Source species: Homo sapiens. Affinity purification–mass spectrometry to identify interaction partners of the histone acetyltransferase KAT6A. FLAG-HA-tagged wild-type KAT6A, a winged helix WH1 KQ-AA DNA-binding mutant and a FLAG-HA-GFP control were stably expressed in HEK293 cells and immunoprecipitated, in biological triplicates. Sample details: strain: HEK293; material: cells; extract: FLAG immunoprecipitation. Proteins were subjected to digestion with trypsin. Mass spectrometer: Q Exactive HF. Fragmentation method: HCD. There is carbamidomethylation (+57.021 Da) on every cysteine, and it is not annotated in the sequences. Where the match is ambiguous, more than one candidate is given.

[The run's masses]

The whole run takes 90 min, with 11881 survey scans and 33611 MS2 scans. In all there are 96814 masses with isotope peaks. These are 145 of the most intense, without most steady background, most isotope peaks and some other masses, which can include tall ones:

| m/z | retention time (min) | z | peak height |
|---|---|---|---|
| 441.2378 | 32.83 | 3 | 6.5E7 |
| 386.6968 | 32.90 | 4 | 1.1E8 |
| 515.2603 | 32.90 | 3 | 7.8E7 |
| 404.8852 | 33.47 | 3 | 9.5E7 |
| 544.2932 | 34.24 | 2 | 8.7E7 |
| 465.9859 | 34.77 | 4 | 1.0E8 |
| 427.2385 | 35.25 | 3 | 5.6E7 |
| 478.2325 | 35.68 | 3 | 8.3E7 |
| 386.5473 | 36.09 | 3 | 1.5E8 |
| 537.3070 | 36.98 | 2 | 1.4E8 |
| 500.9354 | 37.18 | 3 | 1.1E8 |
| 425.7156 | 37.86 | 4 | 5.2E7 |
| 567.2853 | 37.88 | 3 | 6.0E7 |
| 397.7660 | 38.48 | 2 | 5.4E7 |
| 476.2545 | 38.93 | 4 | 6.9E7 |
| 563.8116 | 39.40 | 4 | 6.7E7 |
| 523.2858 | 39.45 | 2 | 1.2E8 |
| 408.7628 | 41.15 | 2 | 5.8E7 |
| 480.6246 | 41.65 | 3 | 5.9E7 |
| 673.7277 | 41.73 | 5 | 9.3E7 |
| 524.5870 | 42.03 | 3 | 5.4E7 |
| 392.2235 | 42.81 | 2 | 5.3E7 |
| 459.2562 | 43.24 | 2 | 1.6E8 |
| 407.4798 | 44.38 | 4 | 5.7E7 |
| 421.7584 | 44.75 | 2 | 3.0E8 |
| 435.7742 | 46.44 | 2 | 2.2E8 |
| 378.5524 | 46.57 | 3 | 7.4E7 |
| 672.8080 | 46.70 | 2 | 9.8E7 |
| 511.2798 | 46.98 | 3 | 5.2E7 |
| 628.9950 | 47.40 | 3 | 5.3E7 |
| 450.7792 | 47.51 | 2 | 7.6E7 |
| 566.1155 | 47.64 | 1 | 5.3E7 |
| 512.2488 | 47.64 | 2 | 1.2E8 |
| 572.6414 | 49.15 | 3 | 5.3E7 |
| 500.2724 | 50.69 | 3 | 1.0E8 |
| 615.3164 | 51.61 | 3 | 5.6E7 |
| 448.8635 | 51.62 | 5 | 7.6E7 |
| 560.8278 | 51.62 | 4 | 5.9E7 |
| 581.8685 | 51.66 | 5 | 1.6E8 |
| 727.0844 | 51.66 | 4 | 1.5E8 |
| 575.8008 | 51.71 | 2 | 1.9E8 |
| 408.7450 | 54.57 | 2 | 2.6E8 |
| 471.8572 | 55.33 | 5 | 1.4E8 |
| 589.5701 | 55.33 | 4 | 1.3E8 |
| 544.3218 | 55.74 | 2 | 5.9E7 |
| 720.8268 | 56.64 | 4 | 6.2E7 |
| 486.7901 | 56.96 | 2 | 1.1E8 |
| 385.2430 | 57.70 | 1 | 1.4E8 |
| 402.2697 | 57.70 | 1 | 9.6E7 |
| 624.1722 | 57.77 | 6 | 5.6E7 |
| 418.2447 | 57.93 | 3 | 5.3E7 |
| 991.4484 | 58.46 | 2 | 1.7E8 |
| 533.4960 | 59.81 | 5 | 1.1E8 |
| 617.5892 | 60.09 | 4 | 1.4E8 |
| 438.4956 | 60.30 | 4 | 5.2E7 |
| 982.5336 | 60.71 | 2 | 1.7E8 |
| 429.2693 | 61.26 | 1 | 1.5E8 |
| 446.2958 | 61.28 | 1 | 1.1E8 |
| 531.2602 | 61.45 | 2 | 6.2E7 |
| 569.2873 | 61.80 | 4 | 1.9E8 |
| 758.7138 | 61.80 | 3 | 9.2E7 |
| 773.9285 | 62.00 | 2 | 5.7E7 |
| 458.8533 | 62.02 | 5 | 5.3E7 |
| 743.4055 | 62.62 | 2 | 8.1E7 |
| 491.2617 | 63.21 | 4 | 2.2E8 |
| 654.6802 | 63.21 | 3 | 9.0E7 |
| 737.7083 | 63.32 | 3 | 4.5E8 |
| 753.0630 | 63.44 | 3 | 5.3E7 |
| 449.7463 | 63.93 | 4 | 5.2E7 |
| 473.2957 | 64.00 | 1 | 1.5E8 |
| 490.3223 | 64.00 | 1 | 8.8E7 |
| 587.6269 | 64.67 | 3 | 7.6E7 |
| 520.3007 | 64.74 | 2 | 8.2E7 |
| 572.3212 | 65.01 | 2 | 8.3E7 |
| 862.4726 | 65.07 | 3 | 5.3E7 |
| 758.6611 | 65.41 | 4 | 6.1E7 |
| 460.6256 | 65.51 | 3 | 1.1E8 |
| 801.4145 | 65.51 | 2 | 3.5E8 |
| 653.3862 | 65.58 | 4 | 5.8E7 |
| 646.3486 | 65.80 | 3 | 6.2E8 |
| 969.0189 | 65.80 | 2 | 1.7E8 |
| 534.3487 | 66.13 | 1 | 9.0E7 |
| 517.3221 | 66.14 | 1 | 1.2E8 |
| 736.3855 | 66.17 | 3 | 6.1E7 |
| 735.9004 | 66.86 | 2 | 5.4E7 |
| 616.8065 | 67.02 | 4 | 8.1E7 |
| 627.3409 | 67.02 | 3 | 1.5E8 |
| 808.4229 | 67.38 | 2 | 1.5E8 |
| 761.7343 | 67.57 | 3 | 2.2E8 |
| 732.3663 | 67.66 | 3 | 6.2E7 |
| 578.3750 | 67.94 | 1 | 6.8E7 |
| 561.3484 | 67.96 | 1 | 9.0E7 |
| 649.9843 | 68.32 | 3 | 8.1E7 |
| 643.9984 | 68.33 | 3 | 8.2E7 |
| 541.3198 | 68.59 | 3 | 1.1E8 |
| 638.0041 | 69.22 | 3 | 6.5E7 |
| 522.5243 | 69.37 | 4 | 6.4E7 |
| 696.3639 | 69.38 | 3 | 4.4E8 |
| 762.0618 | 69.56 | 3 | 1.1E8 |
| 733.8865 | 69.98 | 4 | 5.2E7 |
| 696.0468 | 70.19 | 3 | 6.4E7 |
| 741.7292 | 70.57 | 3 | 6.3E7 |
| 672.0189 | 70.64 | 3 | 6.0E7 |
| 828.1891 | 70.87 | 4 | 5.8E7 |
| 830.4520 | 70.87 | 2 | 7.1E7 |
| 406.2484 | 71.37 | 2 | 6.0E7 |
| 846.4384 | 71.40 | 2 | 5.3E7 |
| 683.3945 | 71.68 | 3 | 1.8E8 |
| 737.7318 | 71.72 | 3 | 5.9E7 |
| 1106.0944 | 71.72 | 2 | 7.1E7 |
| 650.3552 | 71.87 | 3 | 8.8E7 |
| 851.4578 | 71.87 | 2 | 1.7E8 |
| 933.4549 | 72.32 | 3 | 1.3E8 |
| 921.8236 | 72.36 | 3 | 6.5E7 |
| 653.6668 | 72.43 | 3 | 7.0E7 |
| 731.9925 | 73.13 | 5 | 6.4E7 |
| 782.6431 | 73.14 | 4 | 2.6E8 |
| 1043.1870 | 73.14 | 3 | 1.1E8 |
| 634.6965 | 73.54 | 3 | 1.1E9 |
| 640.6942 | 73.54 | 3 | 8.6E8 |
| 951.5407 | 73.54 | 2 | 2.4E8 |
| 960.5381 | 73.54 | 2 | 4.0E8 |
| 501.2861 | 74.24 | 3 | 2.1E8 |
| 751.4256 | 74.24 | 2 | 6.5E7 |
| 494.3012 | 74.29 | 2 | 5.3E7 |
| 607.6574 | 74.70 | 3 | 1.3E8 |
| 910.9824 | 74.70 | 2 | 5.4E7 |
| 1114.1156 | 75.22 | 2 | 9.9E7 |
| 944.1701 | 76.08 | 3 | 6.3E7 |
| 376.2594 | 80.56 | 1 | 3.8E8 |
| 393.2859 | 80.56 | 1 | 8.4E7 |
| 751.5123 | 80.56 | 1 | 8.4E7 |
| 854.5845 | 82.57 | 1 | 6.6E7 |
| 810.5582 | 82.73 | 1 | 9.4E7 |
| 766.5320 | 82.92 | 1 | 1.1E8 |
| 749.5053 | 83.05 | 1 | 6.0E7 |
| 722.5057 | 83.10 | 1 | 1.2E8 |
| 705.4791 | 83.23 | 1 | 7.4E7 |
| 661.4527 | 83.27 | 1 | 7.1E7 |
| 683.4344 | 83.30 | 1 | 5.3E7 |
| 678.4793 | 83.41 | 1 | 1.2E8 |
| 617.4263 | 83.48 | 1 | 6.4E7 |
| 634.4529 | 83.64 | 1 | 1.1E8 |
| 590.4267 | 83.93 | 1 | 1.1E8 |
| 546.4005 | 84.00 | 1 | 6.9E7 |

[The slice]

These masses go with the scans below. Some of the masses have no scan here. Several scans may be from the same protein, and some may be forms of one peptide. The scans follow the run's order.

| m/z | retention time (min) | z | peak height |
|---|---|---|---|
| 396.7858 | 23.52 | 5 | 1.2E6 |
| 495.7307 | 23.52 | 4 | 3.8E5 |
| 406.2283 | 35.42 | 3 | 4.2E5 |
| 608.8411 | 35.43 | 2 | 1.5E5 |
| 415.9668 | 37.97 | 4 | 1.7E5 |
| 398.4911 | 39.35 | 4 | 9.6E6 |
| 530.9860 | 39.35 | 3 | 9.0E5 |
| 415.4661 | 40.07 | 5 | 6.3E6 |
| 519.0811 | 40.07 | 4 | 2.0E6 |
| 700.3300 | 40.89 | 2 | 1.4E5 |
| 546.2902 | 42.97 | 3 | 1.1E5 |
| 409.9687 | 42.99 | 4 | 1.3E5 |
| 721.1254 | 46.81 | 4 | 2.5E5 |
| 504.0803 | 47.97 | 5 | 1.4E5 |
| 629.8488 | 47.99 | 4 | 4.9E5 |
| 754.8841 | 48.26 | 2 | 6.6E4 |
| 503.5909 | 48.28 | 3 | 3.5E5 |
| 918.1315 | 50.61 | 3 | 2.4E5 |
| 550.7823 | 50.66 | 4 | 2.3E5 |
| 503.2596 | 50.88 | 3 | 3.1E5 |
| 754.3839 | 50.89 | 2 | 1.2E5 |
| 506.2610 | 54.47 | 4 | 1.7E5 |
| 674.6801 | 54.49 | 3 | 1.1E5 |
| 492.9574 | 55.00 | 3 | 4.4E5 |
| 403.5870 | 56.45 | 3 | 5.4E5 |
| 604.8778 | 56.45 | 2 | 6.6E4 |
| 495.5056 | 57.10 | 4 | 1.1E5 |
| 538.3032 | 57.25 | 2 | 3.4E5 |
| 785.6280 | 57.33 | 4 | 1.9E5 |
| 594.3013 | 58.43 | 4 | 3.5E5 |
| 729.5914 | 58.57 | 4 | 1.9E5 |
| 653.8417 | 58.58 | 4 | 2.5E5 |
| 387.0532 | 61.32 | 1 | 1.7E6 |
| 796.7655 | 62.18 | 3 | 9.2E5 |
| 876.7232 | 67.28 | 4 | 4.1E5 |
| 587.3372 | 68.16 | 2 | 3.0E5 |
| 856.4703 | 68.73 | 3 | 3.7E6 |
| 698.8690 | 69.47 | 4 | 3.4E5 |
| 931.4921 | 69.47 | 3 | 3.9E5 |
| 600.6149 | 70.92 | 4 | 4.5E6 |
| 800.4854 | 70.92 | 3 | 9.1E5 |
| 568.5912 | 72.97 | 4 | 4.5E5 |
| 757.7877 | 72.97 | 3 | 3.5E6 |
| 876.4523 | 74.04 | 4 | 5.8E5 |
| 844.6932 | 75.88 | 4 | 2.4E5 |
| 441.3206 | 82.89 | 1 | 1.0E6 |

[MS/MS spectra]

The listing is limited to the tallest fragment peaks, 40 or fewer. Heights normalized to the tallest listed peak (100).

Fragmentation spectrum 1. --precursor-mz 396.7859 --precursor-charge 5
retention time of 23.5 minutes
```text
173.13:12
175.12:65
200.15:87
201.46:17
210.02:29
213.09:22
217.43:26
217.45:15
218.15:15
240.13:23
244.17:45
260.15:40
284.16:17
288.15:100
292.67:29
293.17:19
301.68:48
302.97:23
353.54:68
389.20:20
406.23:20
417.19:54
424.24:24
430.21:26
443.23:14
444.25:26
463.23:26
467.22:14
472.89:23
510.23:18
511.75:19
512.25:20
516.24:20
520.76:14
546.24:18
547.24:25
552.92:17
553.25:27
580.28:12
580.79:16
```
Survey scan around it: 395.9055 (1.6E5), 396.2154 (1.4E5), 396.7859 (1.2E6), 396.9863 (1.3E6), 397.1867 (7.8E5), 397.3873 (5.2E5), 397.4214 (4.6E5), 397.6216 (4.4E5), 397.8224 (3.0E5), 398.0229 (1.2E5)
First choice: RMEEEQHHWDDRRR (confidence 99%)
Fragment ions:
| m/z | ion |
|---|---|
| 175.12 | y1 |
| 244.17 | y3 2+ |
| 301.68 | y4 2+ |
| 201.46 | y4 3+ |
| 520.76 | y7 2+ |
| 288.15 | b2 |
| 417.19 | b3 |
| 546.24 | b4 |
| 292.67 | y4-H2O 2+ |
| 293.17 | y4-NH3 2+ |
| 443.23 | y6-H2O 2+ |
| 511.75 | y7-H2O 2+ |
| 512.25 | y7-NH3 2+ |
| 580.28 | y8-H2O 2+ |
| 260.15 | a2 |
| 389.20 | a3 |
| 580.79 | y8-H2O 2+ M+1 |

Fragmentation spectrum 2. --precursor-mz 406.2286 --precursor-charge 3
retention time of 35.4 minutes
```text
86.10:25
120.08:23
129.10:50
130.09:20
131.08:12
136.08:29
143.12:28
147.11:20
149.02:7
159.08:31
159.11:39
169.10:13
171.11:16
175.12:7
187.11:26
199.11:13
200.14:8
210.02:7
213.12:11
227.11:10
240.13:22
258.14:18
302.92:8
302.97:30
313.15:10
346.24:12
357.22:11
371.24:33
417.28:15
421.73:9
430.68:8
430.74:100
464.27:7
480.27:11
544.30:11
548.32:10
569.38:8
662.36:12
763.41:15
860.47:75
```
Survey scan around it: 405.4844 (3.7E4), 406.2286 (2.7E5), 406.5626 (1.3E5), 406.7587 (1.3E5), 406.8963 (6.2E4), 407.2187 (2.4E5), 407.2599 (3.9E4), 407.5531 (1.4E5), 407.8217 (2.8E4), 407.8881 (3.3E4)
First choice: VSAVPTNMAAKK (confidence 99%)
Fragment ions:
| m/z | ion |
|---|---|
| 147.11 | y1 |
| 346.24 | y3 |
| 417.28 | y4 |
| 548.32 | y5 |
| 662.36 | y6 |
| 763.41 | y7 |
| 860.47 | y8 |
| 430.74 | y8 2+ |
| 480.27 | y9 2+ |
| 187.11 | b2 |
| 258.14 | b3 |
| 357.22 | b4 |
| 129.10 | y1-H2O |
| 130.09 | y1-NH3 |
| 421.73 | y8-H2O 2+ |
| 169.10 | b2-H2O |
| 240.13 | b3-H2O |
| 159.11 | a2 |
| 131.08 | internal-SA-CO |
| 143.12 | internal-AV-CO |
| 159.08 | internal-SA |
| 171.11 | internal-AV |
| 199.11 | internal-PT |
| 200.14 | internal-AK |
| 313.15 | internal-PTN |

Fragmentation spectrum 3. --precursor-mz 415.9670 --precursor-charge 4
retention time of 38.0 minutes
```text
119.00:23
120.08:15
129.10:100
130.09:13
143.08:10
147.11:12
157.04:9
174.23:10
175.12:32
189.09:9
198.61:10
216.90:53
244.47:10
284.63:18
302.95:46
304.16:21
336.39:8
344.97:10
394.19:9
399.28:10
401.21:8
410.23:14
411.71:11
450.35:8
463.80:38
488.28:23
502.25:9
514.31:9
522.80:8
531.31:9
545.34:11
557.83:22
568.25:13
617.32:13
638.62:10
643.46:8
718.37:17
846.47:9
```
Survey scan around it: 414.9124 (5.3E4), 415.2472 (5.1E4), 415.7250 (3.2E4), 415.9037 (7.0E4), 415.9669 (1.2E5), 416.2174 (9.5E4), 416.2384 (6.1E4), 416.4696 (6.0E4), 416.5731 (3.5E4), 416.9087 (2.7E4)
First choice: KFHGDMVKTEALER (confidence 90%)
Fragment ions:
| m/z | ion |
|---|---|
| 175.12 | y1 |
| 304.16 | y2 |
| 488.28 | y4 |
| 617.32 | y5 |
| 718.37 | y6 |
| 846.47 | y7 |
| 198.61 | b3-NH3 2+ |
| 568.25 | b5-NH3 |
| 284.63 | b5-NH3 2+ |
| 411.71 | prec-NH3 4+ |
| 120.08 | F immonium |

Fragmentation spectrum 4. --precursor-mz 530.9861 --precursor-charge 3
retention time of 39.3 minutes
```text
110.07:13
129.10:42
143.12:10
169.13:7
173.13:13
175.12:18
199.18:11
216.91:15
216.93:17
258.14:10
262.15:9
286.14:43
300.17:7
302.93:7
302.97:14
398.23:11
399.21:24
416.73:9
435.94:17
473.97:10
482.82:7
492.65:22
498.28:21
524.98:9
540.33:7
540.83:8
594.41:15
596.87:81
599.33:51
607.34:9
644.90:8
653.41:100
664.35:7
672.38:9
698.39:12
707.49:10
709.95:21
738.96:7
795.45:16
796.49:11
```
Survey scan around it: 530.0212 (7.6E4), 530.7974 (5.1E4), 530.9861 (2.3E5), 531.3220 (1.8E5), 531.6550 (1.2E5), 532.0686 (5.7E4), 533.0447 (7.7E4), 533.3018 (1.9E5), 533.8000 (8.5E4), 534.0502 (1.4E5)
First choice: DGLIIRKPVTVHSR (confidence 99%)
Fragment ions:
| m/z | ion |
|---|---|
| 175.12 | y1 |
| 262.15 | y2 |
| 399.21 | y3 |
| 498.28 | y4 |
| 599.33 | y5 |
| 300.17 | y5 2+ |
| 698.39 | y6 |
| 795.45 | y7 |
| 398.23 | y7 2+ |
| 540.33 | y9 2+ |
| 653.41 | y11 2+ |
| 435.94 | y11 3+ |
| 709.95 | y12 2+ |
| 492.65 | y13 3+ |
| 286.14 | b3 |
| 596.87 | b11 2+ |
| 644.90 | y11-NH3 2+ |
| 258.14 | a3 |
| 524.98 | prec-H2O 3+ |
| 110.07 | H immonium |
| 540.83 | y9 2+ M+1 |

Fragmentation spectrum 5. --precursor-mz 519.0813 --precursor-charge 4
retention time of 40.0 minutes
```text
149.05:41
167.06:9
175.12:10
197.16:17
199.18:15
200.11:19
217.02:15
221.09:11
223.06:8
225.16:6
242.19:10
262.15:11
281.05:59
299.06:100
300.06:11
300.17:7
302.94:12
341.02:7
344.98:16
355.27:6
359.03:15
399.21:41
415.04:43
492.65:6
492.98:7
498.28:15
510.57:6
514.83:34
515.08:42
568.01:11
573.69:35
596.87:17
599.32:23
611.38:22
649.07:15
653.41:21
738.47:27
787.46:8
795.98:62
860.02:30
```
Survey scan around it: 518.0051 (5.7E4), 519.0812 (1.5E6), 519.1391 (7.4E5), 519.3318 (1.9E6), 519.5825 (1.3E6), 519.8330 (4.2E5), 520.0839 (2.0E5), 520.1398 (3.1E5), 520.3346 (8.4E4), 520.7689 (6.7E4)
Compared with scan 4, the neutral mass is about 482.36 Da heavier. Recurring here: that scan's y1, y2, y3, y4, y5, y5 2+, y11 2+ and y13 3+.
First choice: KLIKDGLIIRKPVTVHSR (confidence 99%)
Fragment ions:
| m/z | ion |
|---|---|
| 175.12 | y1 |
| 262.15 | y2 |
| 399.21 | y3 |
| 200.11 | y3 2+ |
| 498.28 | y4 |
| 599.32 | y5 |
| 300.17 | y5 2+ |
| 596.87 | y10 2+ |
| 653.41 | y11 2+ |
| 738.47 | y13 2+ |
| 492.65 | y13 3+ |
| 795.98 | y14 2+ |
| 860.02 | y15 2+ |
| 573.69 | y15 3+ |
| 611.38 | y16 3+ |
| 649.07 | y17 3+ |
| 242.19 | b2 |
| 355.27 | b3 |
| 787.46 | y14-NH3 2+ |
| 225.16 | b2-NH3 |
| 514.83 | prec-NH3 4+ |
| 492.98 | y13 3+ M+1 |
| 515.08 | prec-NH3 4+ M+1 |

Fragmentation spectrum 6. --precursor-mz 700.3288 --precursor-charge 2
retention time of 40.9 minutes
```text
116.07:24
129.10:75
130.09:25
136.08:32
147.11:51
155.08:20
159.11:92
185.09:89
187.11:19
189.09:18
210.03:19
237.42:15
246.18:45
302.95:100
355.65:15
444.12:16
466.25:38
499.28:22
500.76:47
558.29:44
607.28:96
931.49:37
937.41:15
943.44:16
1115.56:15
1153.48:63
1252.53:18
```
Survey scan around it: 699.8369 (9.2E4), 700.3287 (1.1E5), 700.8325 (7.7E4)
First choice: KEYDEKNSCVK (confidence 90%)
Fragment ions:
| m/z | ion |
|---|---|
| 147.11 | y1 |
| 246.18 | y2 |
| 607.28 | y5 |
| 129.10 | y1-H2O |
| 130.09 | y1-NH3 |
| 136.08 | Y immonium |

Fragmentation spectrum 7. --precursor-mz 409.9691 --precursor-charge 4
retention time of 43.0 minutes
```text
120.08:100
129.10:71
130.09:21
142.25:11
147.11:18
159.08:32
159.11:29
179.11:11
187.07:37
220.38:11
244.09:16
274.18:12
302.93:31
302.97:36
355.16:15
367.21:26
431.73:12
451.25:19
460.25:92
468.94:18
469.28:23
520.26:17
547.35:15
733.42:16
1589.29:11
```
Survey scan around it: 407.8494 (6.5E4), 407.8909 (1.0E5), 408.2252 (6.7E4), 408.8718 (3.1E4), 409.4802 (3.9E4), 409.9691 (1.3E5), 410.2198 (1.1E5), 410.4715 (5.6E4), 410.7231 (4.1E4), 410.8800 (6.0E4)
First choice: VSVGEFVGEGEGKSKK (confidence 90%)
Fragment ions:
| m/z | ion |
|---|---|
| 147.11 | y1 |
| 547.35 | y5 |
| 274.18 | y5 2+ |
| 733.42 | y7 |
| 367.21 | y7 2+ |
| 431.73 | y8 2+ |
| 460.25 | y9 2+ |
| 129.10 | y1-H2O |
| 130.09 | y1-NH3 |
| 451.25 | y9-H2O 2+ |
| 159.11 | a2 |
| 159.08 | internal-GE-CO |
| 187.07 | internal-GE |
| 244.09 | internal-GEG |
| 120.08 | F immonium |

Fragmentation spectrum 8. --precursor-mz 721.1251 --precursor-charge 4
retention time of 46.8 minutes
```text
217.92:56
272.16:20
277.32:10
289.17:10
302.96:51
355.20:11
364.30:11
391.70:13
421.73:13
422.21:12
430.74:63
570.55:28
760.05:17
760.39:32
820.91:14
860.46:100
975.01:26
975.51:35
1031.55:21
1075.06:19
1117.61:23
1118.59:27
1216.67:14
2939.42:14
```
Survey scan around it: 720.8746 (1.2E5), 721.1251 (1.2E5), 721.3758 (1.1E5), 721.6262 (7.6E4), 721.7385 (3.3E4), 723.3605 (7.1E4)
First choice: GLTTTGNSSLNSTSNTKVSAVPTNMAAKK via the M+1 peak (confidence 90%)
Fragment ions:
| m/z | ion |
|---|---|
| 860.46 | y8 |
| 430.74 | y8 2+ |
| 1117.61 | y11 |
| 1216.67 | y12 |
| 975.01 | y19 2+ |
| 1031.55 | y20 2+ |
| 1075.06 | y21 2+ |
| 1118.59 | y22 2+ |
| 272.16 | b3 |
| 421.73 | y8-H2O 2+ |
| 355.20 | b4-H2O |
| 975.51 | y19 2+ M+1 |

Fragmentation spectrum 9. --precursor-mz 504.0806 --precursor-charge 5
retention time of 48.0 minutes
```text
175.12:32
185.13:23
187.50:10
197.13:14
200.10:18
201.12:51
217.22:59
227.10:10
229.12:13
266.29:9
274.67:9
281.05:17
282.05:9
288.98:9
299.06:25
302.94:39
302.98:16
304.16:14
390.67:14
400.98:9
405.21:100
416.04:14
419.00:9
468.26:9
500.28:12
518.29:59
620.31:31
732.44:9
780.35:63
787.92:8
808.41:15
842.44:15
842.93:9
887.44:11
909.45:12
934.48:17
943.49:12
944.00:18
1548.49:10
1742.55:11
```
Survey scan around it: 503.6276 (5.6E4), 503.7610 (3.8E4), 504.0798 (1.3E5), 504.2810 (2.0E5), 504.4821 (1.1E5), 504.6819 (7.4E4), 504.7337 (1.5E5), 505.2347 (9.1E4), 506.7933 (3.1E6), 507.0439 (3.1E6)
First choice: LAQIQQAKKEKEPEYTLLTER (confidence 90%)
Fragment ions:
| m/z | ion |
|---|---|
| 175.12 | y1 |
| 405.21 | y3 |
| 518.29 | y4 |
| 185.13 | b2 |
| 943.49 | b16 2+ |
| 500.28 | y4-H2O |
| 944.00 | b16 2+ M+1 |

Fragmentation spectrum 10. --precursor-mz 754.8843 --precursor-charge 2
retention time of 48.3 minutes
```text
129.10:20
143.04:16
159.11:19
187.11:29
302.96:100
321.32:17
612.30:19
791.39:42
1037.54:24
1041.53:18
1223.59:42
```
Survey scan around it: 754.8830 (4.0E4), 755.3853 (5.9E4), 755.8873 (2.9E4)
First choice: VSVGEFVGEGEGKSK (confidence 90%)
Fragment ions:
| m/z | ion |
|---|---|
| 791.39 | y8 |
| 1037.54 | y10 |
| 1223.59 | y12 |
| 612.30 | y12 2+ |
| 187.11 | b2 |
| 129.10 | y1-H2O |
| 159.11 | a2 |

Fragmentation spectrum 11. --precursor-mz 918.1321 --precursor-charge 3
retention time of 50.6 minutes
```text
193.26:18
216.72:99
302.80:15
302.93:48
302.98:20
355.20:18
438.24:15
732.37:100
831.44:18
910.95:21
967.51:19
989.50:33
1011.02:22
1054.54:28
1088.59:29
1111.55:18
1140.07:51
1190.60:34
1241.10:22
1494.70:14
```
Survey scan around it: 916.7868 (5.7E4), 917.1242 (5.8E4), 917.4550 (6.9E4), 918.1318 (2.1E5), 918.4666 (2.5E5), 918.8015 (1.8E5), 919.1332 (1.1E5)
First choice: GLTTTGNSSLNSTSNTKVSAVPTNMAAK (confidence 90%)
Fragment ions:
| m/z | ion |
|---|---|
| 732.37 | y7 |
| 831.44 | y8 |
| 989.50 | y10 |
| 1088.59 | y11 |
| 910.95 | y18 2+ |
| 967.51 | y19 2+ |
| 1054.54 | y21 2+ |
| 1111.55 | y22 2+ |
| 1140.07 | y23 2+ |
| 1190.60 | y24 2+ |
| 1241.10 | y25 2+ |
| 1011.02 | b21 2+ |
| 355.20 | b4-H2O |

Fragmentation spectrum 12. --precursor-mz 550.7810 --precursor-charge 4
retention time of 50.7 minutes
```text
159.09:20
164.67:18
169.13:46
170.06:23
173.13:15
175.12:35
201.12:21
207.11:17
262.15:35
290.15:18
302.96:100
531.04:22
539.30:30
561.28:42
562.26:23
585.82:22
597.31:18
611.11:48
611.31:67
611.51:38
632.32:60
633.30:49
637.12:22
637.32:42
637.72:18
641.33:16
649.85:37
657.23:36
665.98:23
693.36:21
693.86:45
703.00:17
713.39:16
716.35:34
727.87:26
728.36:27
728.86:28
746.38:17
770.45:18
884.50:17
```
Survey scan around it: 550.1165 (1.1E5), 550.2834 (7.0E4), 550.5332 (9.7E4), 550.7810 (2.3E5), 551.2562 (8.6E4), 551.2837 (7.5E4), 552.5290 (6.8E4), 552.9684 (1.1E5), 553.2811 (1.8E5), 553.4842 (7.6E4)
First choice: KKVWLDPNETNEIANAN[+0.9840]SR (confidence 45%) / KKVWLDPNETNEIAN[+0.9840]ANSR (confidence 30%)
The peaks do not settle the modification site.
Fragment ions (first sequence):
| m/z | ion |
|---|---|
| 175.12 | y1 |
| 262.15 | y2 |
| 562.26 | y5 |
| 633.30 | y6 |
| 746.38 | y7 |
| 770.45 | b6 |
| 727.87 | b12 2+ |
| 728.36 | y7-H2O |
| 597.31 | b10-H2O 2+ |
| 159.09 | W immonium |

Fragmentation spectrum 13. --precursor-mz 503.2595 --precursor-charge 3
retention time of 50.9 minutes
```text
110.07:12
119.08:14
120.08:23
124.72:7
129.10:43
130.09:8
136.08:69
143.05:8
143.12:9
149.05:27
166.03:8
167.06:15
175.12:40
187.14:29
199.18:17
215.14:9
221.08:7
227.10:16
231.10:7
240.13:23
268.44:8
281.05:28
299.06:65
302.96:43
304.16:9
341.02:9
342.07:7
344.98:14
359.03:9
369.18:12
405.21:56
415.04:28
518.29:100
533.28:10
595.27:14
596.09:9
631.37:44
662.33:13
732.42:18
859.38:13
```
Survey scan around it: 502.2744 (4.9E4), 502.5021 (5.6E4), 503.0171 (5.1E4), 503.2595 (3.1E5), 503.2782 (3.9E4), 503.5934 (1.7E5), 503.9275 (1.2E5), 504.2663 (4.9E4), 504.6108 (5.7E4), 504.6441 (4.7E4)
Against scan 9, the neutral mass is about 1008.61 Da lighter. Recurring here: scan 9's y1, y3 and y4.
First choice: EKEPEYTLLTER (confidence 99%)
Fragment ions:
| m/z | ion |
|---|---|
| 175.12 | y1 |
| 304.16 | y2 |
| 405.21 | y3 |
| 518.29 | y4 |
| 631.37 | y5 |
| 732.42 | y6 |
| 240.13 | b2-H2O |
| 369.18 | b3-H2O |
| 859.38 | b7-H2O |
| 187.14 | internal-TL-CO |
| 215.14 | internal-TL |
| 227.10 | internal-EP |
| 231.10 | internal-TE |
| 136.08 | Y immonium |

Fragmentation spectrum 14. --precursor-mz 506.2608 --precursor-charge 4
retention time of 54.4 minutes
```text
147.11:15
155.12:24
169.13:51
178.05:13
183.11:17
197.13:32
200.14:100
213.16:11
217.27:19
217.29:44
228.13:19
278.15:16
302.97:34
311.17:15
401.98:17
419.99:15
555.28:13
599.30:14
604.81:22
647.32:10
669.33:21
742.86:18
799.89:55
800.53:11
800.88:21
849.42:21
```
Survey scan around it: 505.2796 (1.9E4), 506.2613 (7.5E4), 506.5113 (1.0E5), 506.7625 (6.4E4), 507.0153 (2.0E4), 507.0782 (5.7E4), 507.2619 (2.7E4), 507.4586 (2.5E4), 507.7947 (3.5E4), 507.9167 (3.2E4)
First choice: NLPVNFEVARESGPPHMK (confidence 99%)
Fragment ions:
| m/z | ion |
|---|---|
| 147.11 | y1 |
| 278.15 | y2 |
| 555.28 | y10 2+ |
| 604.81 | y11 2+ |
| 669.33 | y12 2+ |
| 742.86 | y13 2+ |
| 799.89 | y14 2+ |
| 849.42 | y15 2+ |
| 228.13 | b2 |
| 200.14 | a2 |
| 169.13 | internal-PV-CO |
| 197.13 | internal-PV |
| 311.17 | internal-PVN |

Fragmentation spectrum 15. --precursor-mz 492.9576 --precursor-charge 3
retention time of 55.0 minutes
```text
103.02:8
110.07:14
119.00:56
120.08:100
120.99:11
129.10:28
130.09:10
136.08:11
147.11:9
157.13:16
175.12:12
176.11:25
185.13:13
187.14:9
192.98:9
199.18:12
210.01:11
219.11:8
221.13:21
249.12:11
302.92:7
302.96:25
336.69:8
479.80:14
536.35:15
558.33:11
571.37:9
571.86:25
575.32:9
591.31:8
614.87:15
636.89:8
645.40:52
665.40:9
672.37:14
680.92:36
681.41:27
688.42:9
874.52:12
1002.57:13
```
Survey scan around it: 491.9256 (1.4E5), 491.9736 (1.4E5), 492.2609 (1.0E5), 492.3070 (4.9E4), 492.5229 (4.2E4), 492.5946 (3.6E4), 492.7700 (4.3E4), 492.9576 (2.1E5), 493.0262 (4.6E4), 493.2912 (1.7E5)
First choice: FTLLQSVHIYKK (confidence 99%)
Fragment ions:
| m/z | ion |
|---|---|
| 147.11 | y1 |
| 688.42 | y5 |
| 874.52 | y7 |
| 1002.57 | y8 |
| 558.33 | y9 2+ |
| 614.87 | y10 2+ |
| 665.40 | y11 2+ |
| 249.12 | b2 |
| 129.10 | y1-H2O |
| 130.09 | y1-NH3 |
| 672.37 | b6-H2O |
| 221.13 | a2 |
| 110.07 | H immonium |
| 120.08 | F immonium |
| 136.08 | Y immonium |

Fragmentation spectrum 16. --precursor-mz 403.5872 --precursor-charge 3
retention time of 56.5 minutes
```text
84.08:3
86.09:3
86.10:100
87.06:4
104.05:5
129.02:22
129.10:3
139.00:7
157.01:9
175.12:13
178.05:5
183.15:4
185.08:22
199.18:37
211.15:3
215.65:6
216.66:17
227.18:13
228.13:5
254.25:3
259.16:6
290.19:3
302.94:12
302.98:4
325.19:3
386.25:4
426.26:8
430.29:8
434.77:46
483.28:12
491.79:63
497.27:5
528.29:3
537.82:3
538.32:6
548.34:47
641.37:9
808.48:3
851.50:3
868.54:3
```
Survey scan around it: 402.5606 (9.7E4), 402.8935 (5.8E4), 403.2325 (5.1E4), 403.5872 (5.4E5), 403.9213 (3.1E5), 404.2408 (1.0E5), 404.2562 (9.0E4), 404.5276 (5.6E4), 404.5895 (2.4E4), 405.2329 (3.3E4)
First choice: ILNPLLDRVR (confidence 99%)
Fragment ions:
| m/z | ion |
|---|---|
| 175.12 | y1 |
| 430.29 | y3 |
| 215.65 | y3 2+ |
| 386.25 | y6 2+ |
| 868.54 | y7 |
| 434.77 | y7 2+ |
| 290.19 | y7 3+ |
| 491.79 | y8 2+ |
| 548.34 | y9 2+ |
| 227.18 | b2 |
| 528.29 | y4-NH3 |
| 641.37 | y5-NH3 |
| 426.26 | y7-NH3 2+ |
| 483.28 | y8-NH3 2+ |
| 199.18 | a2 |
| 228.13 | internal-LN |
| 325.19 | internal-LNP |
| 86.10 | L/I immonium |
| 87.06 | N immonium |

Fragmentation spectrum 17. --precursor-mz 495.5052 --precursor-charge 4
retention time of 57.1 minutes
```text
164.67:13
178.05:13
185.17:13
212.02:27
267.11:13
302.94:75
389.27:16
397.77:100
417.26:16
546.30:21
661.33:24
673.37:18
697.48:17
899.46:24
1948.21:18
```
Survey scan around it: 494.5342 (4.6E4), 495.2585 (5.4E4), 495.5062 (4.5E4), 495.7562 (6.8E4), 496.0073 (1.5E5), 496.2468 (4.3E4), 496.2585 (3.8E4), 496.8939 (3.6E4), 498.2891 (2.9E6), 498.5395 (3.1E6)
First choice: RFIEDEDYDPPIKIAR via the M+2 peak (confidence 90%)
Fragment ions:
| m/z | ion |
|---|---|
| 697.48 | y6 |
| 397.77 | y7 2+ |
| 417.26 | b3 |
| 546.30 | b4 |
| 661.33 | b5 |
| 389.27 | a3 |

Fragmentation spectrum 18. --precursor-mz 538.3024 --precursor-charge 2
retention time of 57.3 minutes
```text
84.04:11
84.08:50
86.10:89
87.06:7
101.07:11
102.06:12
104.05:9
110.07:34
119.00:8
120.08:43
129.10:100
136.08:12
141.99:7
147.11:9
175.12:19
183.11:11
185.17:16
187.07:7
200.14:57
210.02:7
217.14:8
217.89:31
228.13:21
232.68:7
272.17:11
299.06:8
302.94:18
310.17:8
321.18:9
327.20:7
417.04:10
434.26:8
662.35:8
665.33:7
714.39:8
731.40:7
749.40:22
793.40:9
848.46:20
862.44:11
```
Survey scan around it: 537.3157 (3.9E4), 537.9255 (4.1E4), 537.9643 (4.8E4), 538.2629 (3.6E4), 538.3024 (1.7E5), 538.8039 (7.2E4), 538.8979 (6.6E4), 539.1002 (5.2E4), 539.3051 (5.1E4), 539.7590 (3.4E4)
First choice: NLVSLDISSK (confidence 99%)
Fragment ions:
| m/z | ion |
|---|---|
| 147.11 | y1 |
| 321.18 | y3 |
| 434.26 | y4 |
| 749.40 | y7 |
| 848.46 | y8 |
| 228.13 | b2 |
| 327.20 | b3 |
| 129.10 | y1-H2O |
| 731.40 | y7-H2O |
| 310.17 | b3-NH3 |
| 87.06 | a1 |
| 200.14 | a2 |
| 84.08 | K-NH3 immonium |
| 86.10 | L/I immonium |

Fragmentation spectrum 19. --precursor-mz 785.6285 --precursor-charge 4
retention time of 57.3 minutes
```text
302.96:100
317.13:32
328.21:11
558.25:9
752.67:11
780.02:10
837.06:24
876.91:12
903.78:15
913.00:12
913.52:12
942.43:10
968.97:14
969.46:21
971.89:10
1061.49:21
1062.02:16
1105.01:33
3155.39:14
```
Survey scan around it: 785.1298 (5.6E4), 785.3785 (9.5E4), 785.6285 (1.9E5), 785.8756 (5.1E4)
First choice: MGQLSLGLESGQGQGQHEESWQDVPQRR via the M+2 peak (confidence 60%)
Fragment ions:
| m/z | ion |
|---|---|
| 328.21 | y5 2+ |
| 968.97 | y16 2+ |
| 1061.49 | y18 2+ |
| 1105.01 | y19 2+ |
| 780.02 | y20 3+ |
| 317.13 | b3 |

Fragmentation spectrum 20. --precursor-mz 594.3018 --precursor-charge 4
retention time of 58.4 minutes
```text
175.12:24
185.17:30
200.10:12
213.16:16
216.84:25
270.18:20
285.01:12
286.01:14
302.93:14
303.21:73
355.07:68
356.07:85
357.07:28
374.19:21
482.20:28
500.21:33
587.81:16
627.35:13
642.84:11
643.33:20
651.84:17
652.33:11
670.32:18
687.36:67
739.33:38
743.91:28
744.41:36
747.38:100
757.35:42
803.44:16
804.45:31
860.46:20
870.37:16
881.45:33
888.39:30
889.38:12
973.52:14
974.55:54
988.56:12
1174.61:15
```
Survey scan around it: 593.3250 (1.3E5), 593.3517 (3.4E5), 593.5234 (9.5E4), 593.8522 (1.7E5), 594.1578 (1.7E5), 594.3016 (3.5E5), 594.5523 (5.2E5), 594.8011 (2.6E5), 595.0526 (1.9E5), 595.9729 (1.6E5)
First choice: HSTSSIGSMLAQADKLPMTDKR (confidence 99%)
Fragment ions:
| m/z | ion |
|---|---|
| 175.12 | y1 |
| 303.21 | y2 |
| 747.38 | y6 |
| 374.19 | y6 2+ |
| 860.46 | y7 |
| 988.56 | y8 |
| 1174.61 | y10 |
| 587.81 | y10 2+ |
| 651.84 | y11 2+ |
| 687.36 | y12 2+ |
| 743.91 | y13 2+ |
| 881.45 | y16 2+ |
| 500.21 | b5 |
| 670.32 | b7 |
| 757.35 | b8 |
| 888.39 | b9 |
| 642.84 | y11-H2O 2+ |
| 643.33 | y11-NH3 2+ |
| 482.20 | b5-H2O |
| 739.33 | b8-H2O |
| 870.37 | b9-H2O |
| 200.10 | internal-AQ |
| 744.41 | y13 2+ M+1 |

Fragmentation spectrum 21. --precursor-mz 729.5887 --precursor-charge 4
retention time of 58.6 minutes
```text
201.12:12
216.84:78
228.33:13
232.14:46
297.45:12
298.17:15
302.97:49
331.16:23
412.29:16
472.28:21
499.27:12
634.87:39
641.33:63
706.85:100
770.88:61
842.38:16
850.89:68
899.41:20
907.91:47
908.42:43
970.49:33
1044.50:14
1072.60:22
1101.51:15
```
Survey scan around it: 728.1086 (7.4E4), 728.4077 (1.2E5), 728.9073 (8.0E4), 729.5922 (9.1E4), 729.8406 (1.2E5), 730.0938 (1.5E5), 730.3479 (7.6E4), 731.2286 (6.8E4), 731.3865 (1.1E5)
First choice: GKLIEAEDNMNCQMSNITVTYRDGR (confidence 90%)
Fragment ions:
| m/z | ion |
|---|---|
| 232.14 | y2 |
| 641.33 | y11 2+ |
| 706.85 | y12 2+ |
| 770.88 | y13 2+ |
| 850.89 | y14 2+ |
| 907.91 | y15 2+ |
| 412.29 | b4 |
| 970.49 | b9 |
| 1101.51 | b10 |
| 842.38 | y14-NH3 2+ |
| 899.41 | y15-NH3 2+ |
| 298.17 | b6-NH3 2+ |
| 201.12 | internal-TV |

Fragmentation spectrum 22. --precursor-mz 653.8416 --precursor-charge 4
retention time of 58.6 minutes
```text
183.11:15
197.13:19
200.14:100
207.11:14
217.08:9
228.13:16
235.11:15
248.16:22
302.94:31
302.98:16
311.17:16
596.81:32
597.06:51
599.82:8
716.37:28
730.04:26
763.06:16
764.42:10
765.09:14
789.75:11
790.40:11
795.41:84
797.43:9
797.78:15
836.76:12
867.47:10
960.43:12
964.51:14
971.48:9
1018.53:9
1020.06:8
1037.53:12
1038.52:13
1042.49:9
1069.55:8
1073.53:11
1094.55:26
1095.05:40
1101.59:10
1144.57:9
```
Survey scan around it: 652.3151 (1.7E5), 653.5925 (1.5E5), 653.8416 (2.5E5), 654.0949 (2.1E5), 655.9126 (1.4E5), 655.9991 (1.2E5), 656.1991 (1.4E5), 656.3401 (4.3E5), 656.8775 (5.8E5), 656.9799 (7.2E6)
First choice: NLPVNFEVARESGPPHMKNFVTK via the M+1 peak (confidence 85%)
Fragment ions:
| m/z | ion |
|---|---|
| 248.16 | y2 |
| 867.47 | y7 |
| 1101.59 | y9 |
| 599.82 | y10 2+ |
| 1037.53 | y18 2+ |
| 1094.55 | y19 2+ |
| 730.04 | y19 3+ |
| 763.06 | y20 3+ |
| 795.41 | y21 3+ |
| 596.81 | y21 4+ |
| 228.13 | b2 |
| 200.14 | a2 |
| 197.13 | internal-PV |
| 217.08 | internal-ES |
| 311.17 | internal-PVN |
| 597.06 | y21 4+ M+1 |
| 1095.05 | y19 2+ M+1 |

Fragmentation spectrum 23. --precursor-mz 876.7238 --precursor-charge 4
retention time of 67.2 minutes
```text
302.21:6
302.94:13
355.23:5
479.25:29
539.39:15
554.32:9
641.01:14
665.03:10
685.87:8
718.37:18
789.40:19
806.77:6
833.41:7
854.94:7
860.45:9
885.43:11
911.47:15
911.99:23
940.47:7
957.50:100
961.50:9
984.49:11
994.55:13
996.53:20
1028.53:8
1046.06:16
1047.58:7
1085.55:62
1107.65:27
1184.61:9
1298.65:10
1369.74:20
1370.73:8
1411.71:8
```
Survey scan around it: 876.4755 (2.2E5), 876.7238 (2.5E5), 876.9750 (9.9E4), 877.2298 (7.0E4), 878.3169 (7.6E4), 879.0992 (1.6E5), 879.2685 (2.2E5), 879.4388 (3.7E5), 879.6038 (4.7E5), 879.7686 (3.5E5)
First choice: LAIKLPDDQIPKTNCNVAVINVGAPAAGMNAAVR via the M+2 peak (confidence 90%)
Fragment ions:
| m/z | ion |
|---|---|
| 718.37 | y7 |
| 789.40 | y8 |
| 860.45 | y9 |
| 957.50 | y10 |
| 479.25 | y10 2+ |
| 1028.53 | y11 |
| 1085.55 | y12 |
| 1184.61 | y13 |
| 1298.65 | y14 |
| 539.39 | b5 |
| 994.55 | b9 |
| 1107.65 | b10 |
| 554.32 | b10 2+ |
| 911.47 | b16 2+ |
| 641.01 | b17 3+ |
| 996.53 | b18 2+ |
| 1046.06 | b19 2+ |
| 940.47 | y10-NH3 |

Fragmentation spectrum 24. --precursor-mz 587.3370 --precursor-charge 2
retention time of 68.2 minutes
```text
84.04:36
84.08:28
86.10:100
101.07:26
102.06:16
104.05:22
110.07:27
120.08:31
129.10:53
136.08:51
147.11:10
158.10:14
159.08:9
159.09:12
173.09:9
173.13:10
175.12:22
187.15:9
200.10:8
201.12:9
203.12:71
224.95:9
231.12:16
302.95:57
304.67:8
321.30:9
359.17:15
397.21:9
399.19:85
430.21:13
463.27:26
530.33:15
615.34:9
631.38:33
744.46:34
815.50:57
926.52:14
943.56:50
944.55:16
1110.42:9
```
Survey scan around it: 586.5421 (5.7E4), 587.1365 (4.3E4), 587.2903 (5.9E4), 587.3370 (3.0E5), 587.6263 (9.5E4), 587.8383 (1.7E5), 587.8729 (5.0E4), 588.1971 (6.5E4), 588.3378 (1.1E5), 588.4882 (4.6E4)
First choice: MVQALTELLR (confidence 99%)
Fragment ions:
| m/z | ion |
|---|---|
| 175.12 | y1 |
| 530.33 | y4 |
| 631.38 | y5 |
| 744.46 | y6 |
| 815.50 | y7 |
| 943.56 | y8 |
| 231.12 | b2 |
| 359.17 | b3 |
| 430.21 | b4 |
| 463.27 | y8-H2O 2+ |
| 203.12 | a2 |
| 200.10 | internal-QA |
| 84.04 | E-H2O immonium |
| 86.10 | L/I immonium |
| 101.07 | Q immonium |
| 102.06 | E immonium |
| 104.05 | M immonium |

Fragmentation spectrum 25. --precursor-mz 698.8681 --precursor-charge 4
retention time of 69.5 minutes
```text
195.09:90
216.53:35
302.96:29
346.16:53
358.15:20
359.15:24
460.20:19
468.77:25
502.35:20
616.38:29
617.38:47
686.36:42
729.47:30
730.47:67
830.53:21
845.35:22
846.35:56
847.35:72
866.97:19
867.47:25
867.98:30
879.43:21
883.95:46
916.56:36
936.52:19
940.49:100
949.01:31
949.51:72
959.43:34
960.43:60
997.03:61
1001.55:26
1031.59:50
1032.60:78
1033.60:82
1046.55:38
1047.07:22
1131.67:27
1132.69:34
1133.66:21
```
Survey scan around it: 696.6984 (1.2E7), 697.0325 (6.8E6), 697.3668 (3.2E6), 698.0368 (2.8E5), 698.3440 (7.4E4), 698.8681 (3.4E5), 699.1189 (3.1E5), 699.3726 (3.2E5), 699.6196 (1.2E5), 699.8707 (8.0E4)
First choice: SKKNEIMVAPDKDYFLIVIQNPTE (confidence 90%)
Fragment ions:
| m/z | ion |
|---|---|
| 346.16 | y3 |
| 460.20 | y4 |
| 1001.55 | b9 |
| 883.95 | b15 2+ |
| 940.49 | b16 2+ |
| 997.03 | b17 2+ |
| 1046.55 | b18 2+ |
| 359.15 | internal-DKD |

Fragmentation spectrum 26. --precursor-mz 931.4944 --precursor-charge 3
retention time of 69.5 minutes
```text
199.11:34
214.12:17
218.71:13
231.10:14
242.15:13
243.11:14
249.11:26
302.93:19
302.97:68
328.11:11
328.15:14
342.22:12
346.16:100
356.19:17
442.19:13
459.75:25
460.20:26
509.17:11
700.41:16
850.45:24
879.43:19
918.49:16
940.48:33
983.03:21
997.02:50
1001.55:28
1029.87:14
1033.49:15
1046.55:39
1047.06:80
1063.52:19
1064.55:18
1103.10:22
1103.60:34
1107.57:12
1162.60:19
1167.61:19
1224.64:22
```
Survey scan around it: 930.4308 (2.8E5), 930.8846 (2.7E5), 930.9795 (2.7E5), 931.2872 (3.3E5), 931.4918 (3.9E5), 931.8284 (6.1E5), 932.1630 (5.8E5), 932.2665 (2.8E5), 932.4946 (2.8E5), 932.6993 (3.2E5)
Same neutral mass as scan 25, in a different charge state and at about the same time. The peaks in common include scan 25's b9, b16 2+, b17 2+, b18 2+, y3 and y4.
First choice: SKKNEIMVAPDKDYFLIVIQNPTE (confidence 90%)
Fragment ions:
| m/z | ion |
|---|---|
| 249.11 | y2 |
| 346.16 | y3 |
| 460.20 | y4 |
| 700.41 | b6 |
| 1001.55 | b9 |
| 940.48 | b16 2+ |
| 997.02 | b17 2+ |
| 1046.55 | b18 2+ |
| 1103.10 | b19 2+ |
| 231.10 | y2-H2O |
| 328.15 | y3-H2O |
| 442.19 | y4-H2O |
| 199.11 | b2-NH3 |
| 242.15 | internal-IQ |
| 243.11 | internal-QN |
| 356.19 | internal-IQN |
| 1047.06 | b18 2+ M+1 |
| 1103.60 | b19 2+ M+1 |

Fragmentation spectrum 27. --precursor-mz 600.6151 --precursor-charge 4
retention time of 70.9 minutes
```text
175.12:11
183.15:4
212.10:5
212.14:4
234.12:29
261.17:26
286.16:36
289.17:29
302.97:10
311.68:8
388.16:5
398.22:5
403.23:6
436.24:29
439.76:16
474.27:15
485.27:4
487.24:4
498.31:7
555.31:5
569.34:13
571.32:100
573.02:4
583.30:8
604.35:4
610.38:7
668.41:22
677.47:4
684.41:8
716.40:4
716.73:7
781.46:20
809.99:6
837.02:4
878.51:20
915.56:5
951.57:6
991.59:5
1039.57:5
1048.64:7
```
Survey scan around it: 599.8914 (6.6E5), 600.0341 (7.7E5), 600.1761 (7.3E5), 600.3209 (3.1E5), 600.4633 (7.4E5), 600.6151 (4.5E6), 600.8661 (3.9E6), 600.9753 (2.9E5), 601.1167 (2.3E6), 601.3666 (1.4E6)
First choice: KNAAIAVLEELKKLPPLPAVER (confidence 99%)
Fragment ions:
| m/z | ion |
|---|---|
| 175.12 | y1 |
| 403.23 | y3 |
| 474.27 | y4 |
| 571.32 | y5 |
| 286.16 | y5 2+ |
| 684.41 | y6 |
| 781.46 | y7 |
| 878.51 | y8 |
| 439.76 | y8 2+ |
| 991.59 | y9 |
| 951.57 | y17 2+ |
| 498.31 | b5 |
| 569.34 | b6 |
| 668.41 | b7 |
| 1039.57 | b10 |
| 610.38 | b17 3+ |
| 1048.64 | b20 2+ |

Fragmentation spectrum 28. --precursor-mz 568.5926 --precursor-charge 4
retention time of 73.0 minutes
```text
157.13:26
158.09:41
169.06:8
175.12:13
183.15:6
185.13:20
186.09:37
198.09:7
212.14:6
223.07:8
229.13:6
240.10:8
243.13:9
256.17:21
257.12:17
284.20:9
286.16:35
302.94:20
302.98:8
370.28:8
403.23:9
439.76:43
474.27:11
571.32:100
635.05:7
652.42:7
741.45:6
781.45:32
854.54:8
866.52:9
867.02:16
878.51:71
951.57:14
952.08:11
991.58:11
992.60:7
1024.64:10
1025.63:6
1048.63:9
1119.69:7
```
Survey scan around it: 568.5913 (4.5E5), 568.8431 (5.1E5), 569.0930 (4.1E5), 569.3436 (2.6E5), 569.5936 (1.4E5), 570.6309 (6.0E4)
Compared with scan 27, this peptide measures about 128.09 Da lighter. The peaks in common include scan 27's y3, y4, y5, y5 2+, y7, y8, y8 2+ and y17 2+.
First choice: NAAIAVLEELKKLPPLPAVER (confidence 99%)
Fragment ions:
| m/z | ion |
|---|---|
| 175.12 | y1 |
| 403.23 | y3 |
| 474.27 | y4 |
| 571.32 | y5 |
| 286.16 | y5 2+ |
| 781.45 | y7 |
| 878.51 | y8 |
| 439.76 | y8 2+ |
| 1119.69 | y10 |
| 866.52 | y15 2+ |
| 951.57 | y17 2+ |
| 186.09 | b2 |
| 257.12 | b3 |
| 169.06 | b2-NH3 |
| 240.10 | b3-NH3 |
| 158.09 | a2 |
| 229.13 | a3 |
| 157.13 | internal-AI-CO |
| 185.13 | internal-AI |
| 243.13 | internal-LE |
| 256.17 | internal-AAI |
| 284.20 | internal-IAV |
| 370.28 | internal-LKK |
| 867.02 | y15 2+ M+1 |

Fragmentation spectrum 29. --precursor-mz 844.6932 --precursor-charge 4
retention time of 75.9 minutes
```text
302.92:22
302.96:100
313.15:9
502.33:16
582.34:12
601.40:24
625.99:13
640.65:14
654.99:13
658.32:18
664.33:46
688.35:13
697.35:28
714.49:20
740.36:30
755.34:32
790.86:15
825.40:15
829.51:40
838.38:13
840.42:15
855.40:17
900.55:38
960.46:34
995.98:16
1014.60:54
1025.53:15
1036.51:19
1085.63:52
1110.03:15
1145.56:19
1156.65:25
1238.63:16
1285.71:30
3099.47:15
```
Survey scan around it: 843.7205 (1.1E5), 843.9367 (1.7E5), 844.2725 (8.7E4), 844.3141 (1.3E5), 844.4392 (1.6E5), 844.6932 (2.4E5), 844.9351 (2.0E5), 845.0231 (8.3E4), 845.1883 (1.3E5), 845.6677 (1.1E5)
First choice: no peptide assigned

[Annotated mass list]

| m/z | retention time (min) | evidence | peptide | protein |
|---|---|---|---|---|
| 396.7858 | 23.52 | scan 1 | RMEEEQHHWDDRRR | ZFR |
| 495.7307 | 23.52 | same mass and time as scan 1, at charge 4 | RMEEEQHHWDDRRR | ZFR |
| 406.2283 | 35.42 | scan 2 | VSAVPTNMAAKK | ZFR |
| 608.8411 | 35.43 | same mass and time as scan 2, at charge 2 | VSAVPTNMAAKK | ZFR |
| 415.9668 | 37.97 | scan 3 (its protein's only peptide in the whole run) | KFHGDMVKTEALER | ZFP64 (or a close relative) (rests on one peptide) |
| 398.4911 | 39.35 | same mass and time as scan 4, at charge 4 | DGLIIRKPVTVHSR | RPL19 |
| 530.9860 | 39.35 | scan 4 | DGLIIRKPVTVHSR | RPL19 |
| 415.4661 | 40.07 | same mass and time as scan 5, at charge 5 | KLIKDGLIIRKPVTVHSR | RPL19 |
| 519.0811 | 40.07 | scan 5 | KLIKDGLIIRKPVTVHSR | RPL19 |
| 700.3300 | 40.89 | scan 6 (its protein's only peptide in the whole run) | KEYDEKNSCVK | TDRD12 (rests on one peptide) |
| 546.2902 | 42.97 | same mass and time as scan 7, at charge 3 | VSVGEFVGEGEGKSKK | STAU1 |
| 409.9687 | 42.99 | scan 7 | VSVGEFVGEGEGKSKK | STAU1 |
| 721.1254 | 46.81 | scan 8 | GLTTTGNSSLNSTSNTKVSAVPTNMAAKK via the M+1 peak | ZFR |
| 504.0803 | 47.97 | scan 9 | LAQIQQAKKEKEPEYTLLTER | STAU1 |
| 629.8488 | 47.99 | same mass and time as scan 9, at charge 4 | LAQIQQAKKEKEPEYTLLTER | STAU1 |
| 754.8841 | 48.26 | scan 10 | VSVGEFVGEGEGKSK | STAU1 |
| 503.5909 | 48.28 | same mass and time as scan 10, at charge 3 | VSVGEFVGEGEGKSK | STAU1 |
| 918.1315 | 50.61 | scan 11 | GLTTTGNSSLNSTSNTKVSAVPTNMAAK | ZFR |
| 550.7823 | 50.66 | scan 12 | KKVWLDPNETNEIANAN[+0.9840]SR (only a guess) | RPL19, if the peptide is right |
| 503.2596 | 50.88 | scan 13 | EKEPEYTLLTER | STAU1 |
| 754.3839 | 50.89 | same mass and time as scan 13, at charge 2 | EKEPEYTLLTER | STAU1 |
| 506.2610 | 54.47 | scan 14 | NLPVNFEVARESGPPHMK | STAU1 |
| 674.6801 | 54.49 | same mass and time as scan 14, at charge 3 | NLPVNFEVARESGPPHMK | STAU1 |
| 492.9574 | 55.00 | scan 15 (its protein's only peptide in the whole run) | FTLLQSVHIYKK | MRPS10 (rests on one peptide) |
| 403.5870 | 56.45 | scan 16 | ILNPLLDRVR | PKP3 |
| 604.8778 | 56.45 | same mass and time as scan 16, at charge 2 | ILNPLLDRVR | PKP3 |
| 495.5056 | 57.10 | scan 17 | RFIEDEDYDPPIKIAR via the M+2 peak | KMT2A |
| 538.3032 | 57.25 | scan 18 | NLVSLDISSK | ZNF813 (or a close relative) |
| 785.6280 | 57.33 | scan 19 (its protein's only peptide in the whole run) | MGQLSLGLESGQGQGQHEESWQDVPQRR via the M+2 peak (uncertain) | KMT2B, if the peptide is right (rests on one peptide) |
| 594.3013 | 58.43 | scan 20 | HSTSSIGSMLAQADKLPMTDKR | KMT2A |
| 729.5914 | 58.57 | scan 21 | GKLIEAEDNMNCQMSNITVTYRDGR | SNRPD3 |
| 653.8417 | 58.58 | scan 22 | NLPVNFEVARESGPPHMKNFVTK via the M+1 peak | STAU1 |
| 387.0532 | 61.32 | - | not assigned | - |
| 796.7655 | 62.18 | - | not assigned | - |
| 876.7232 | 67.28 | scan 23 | LAIKLPDDQIPKTNCNVAVINVGAPAAGMNAAVR via the M+2 peak | PFKP |
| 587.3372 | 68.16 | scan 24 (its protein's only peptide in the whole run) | MVQALTELLR | KMT2B (rests on one peptide) |
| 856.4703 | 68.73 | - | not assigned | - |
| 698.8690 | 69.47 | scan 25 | SKKNEIMVAPDKDYFLIVIQNPTE | DYNLRB1 |
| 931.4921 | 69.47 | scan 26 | SKKNEIMVAPDKDYFLIVIQNPTE | DYNLRB1 |
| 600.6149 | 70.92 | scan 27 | KNAAIAVLEELKKLPPLPAVER | STAU1 |
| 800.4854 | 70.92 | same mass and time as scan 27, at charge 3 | KNAAIAVLEELKKLPPLPAVER | STAU1 |
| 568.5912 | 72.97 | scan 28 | NAAIAVLEELKKLPPLPAVER | STAU1 |
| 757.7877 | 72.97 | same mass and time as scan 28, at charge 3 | NAAIAVLEELKKLPPLPAVER | STAU1 |
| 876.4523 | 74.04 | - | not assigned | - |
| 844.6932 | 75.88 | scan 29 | not assigned | - |
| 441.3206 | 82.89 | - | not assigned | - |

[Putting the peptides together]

- Scans 1, 2, 8 and 11: 4 peptides of Zinc finger RNA-binding protein (ZFR, Q96KR1). These scans cover residues 468-496 and 670-683 of its 1074 residues.
- Scans 4 and 5: 2 peptides of Large ribosomal subunit protein eL19 (RPL19, P84098). These scans cover residues 43-60 of its 196 residues. Scan 12 may belong here too.
- Scans 7, 9, 10, 13, 14, 22, 27 and 28: 8 peptides of Double-stranded RNA-binding protein Staufen homolog 1 (STAU1, O95793). These scans cover residues 197-235, 239-260 and 291-311 of its 577 residues.
- Scans 17 and 20: 2 peptides of Histone-lysine N-methyltransferase 2A (KMT2A, Q03164). These scans cover residues 427-442 and 1001-1022 of its 3969 residues.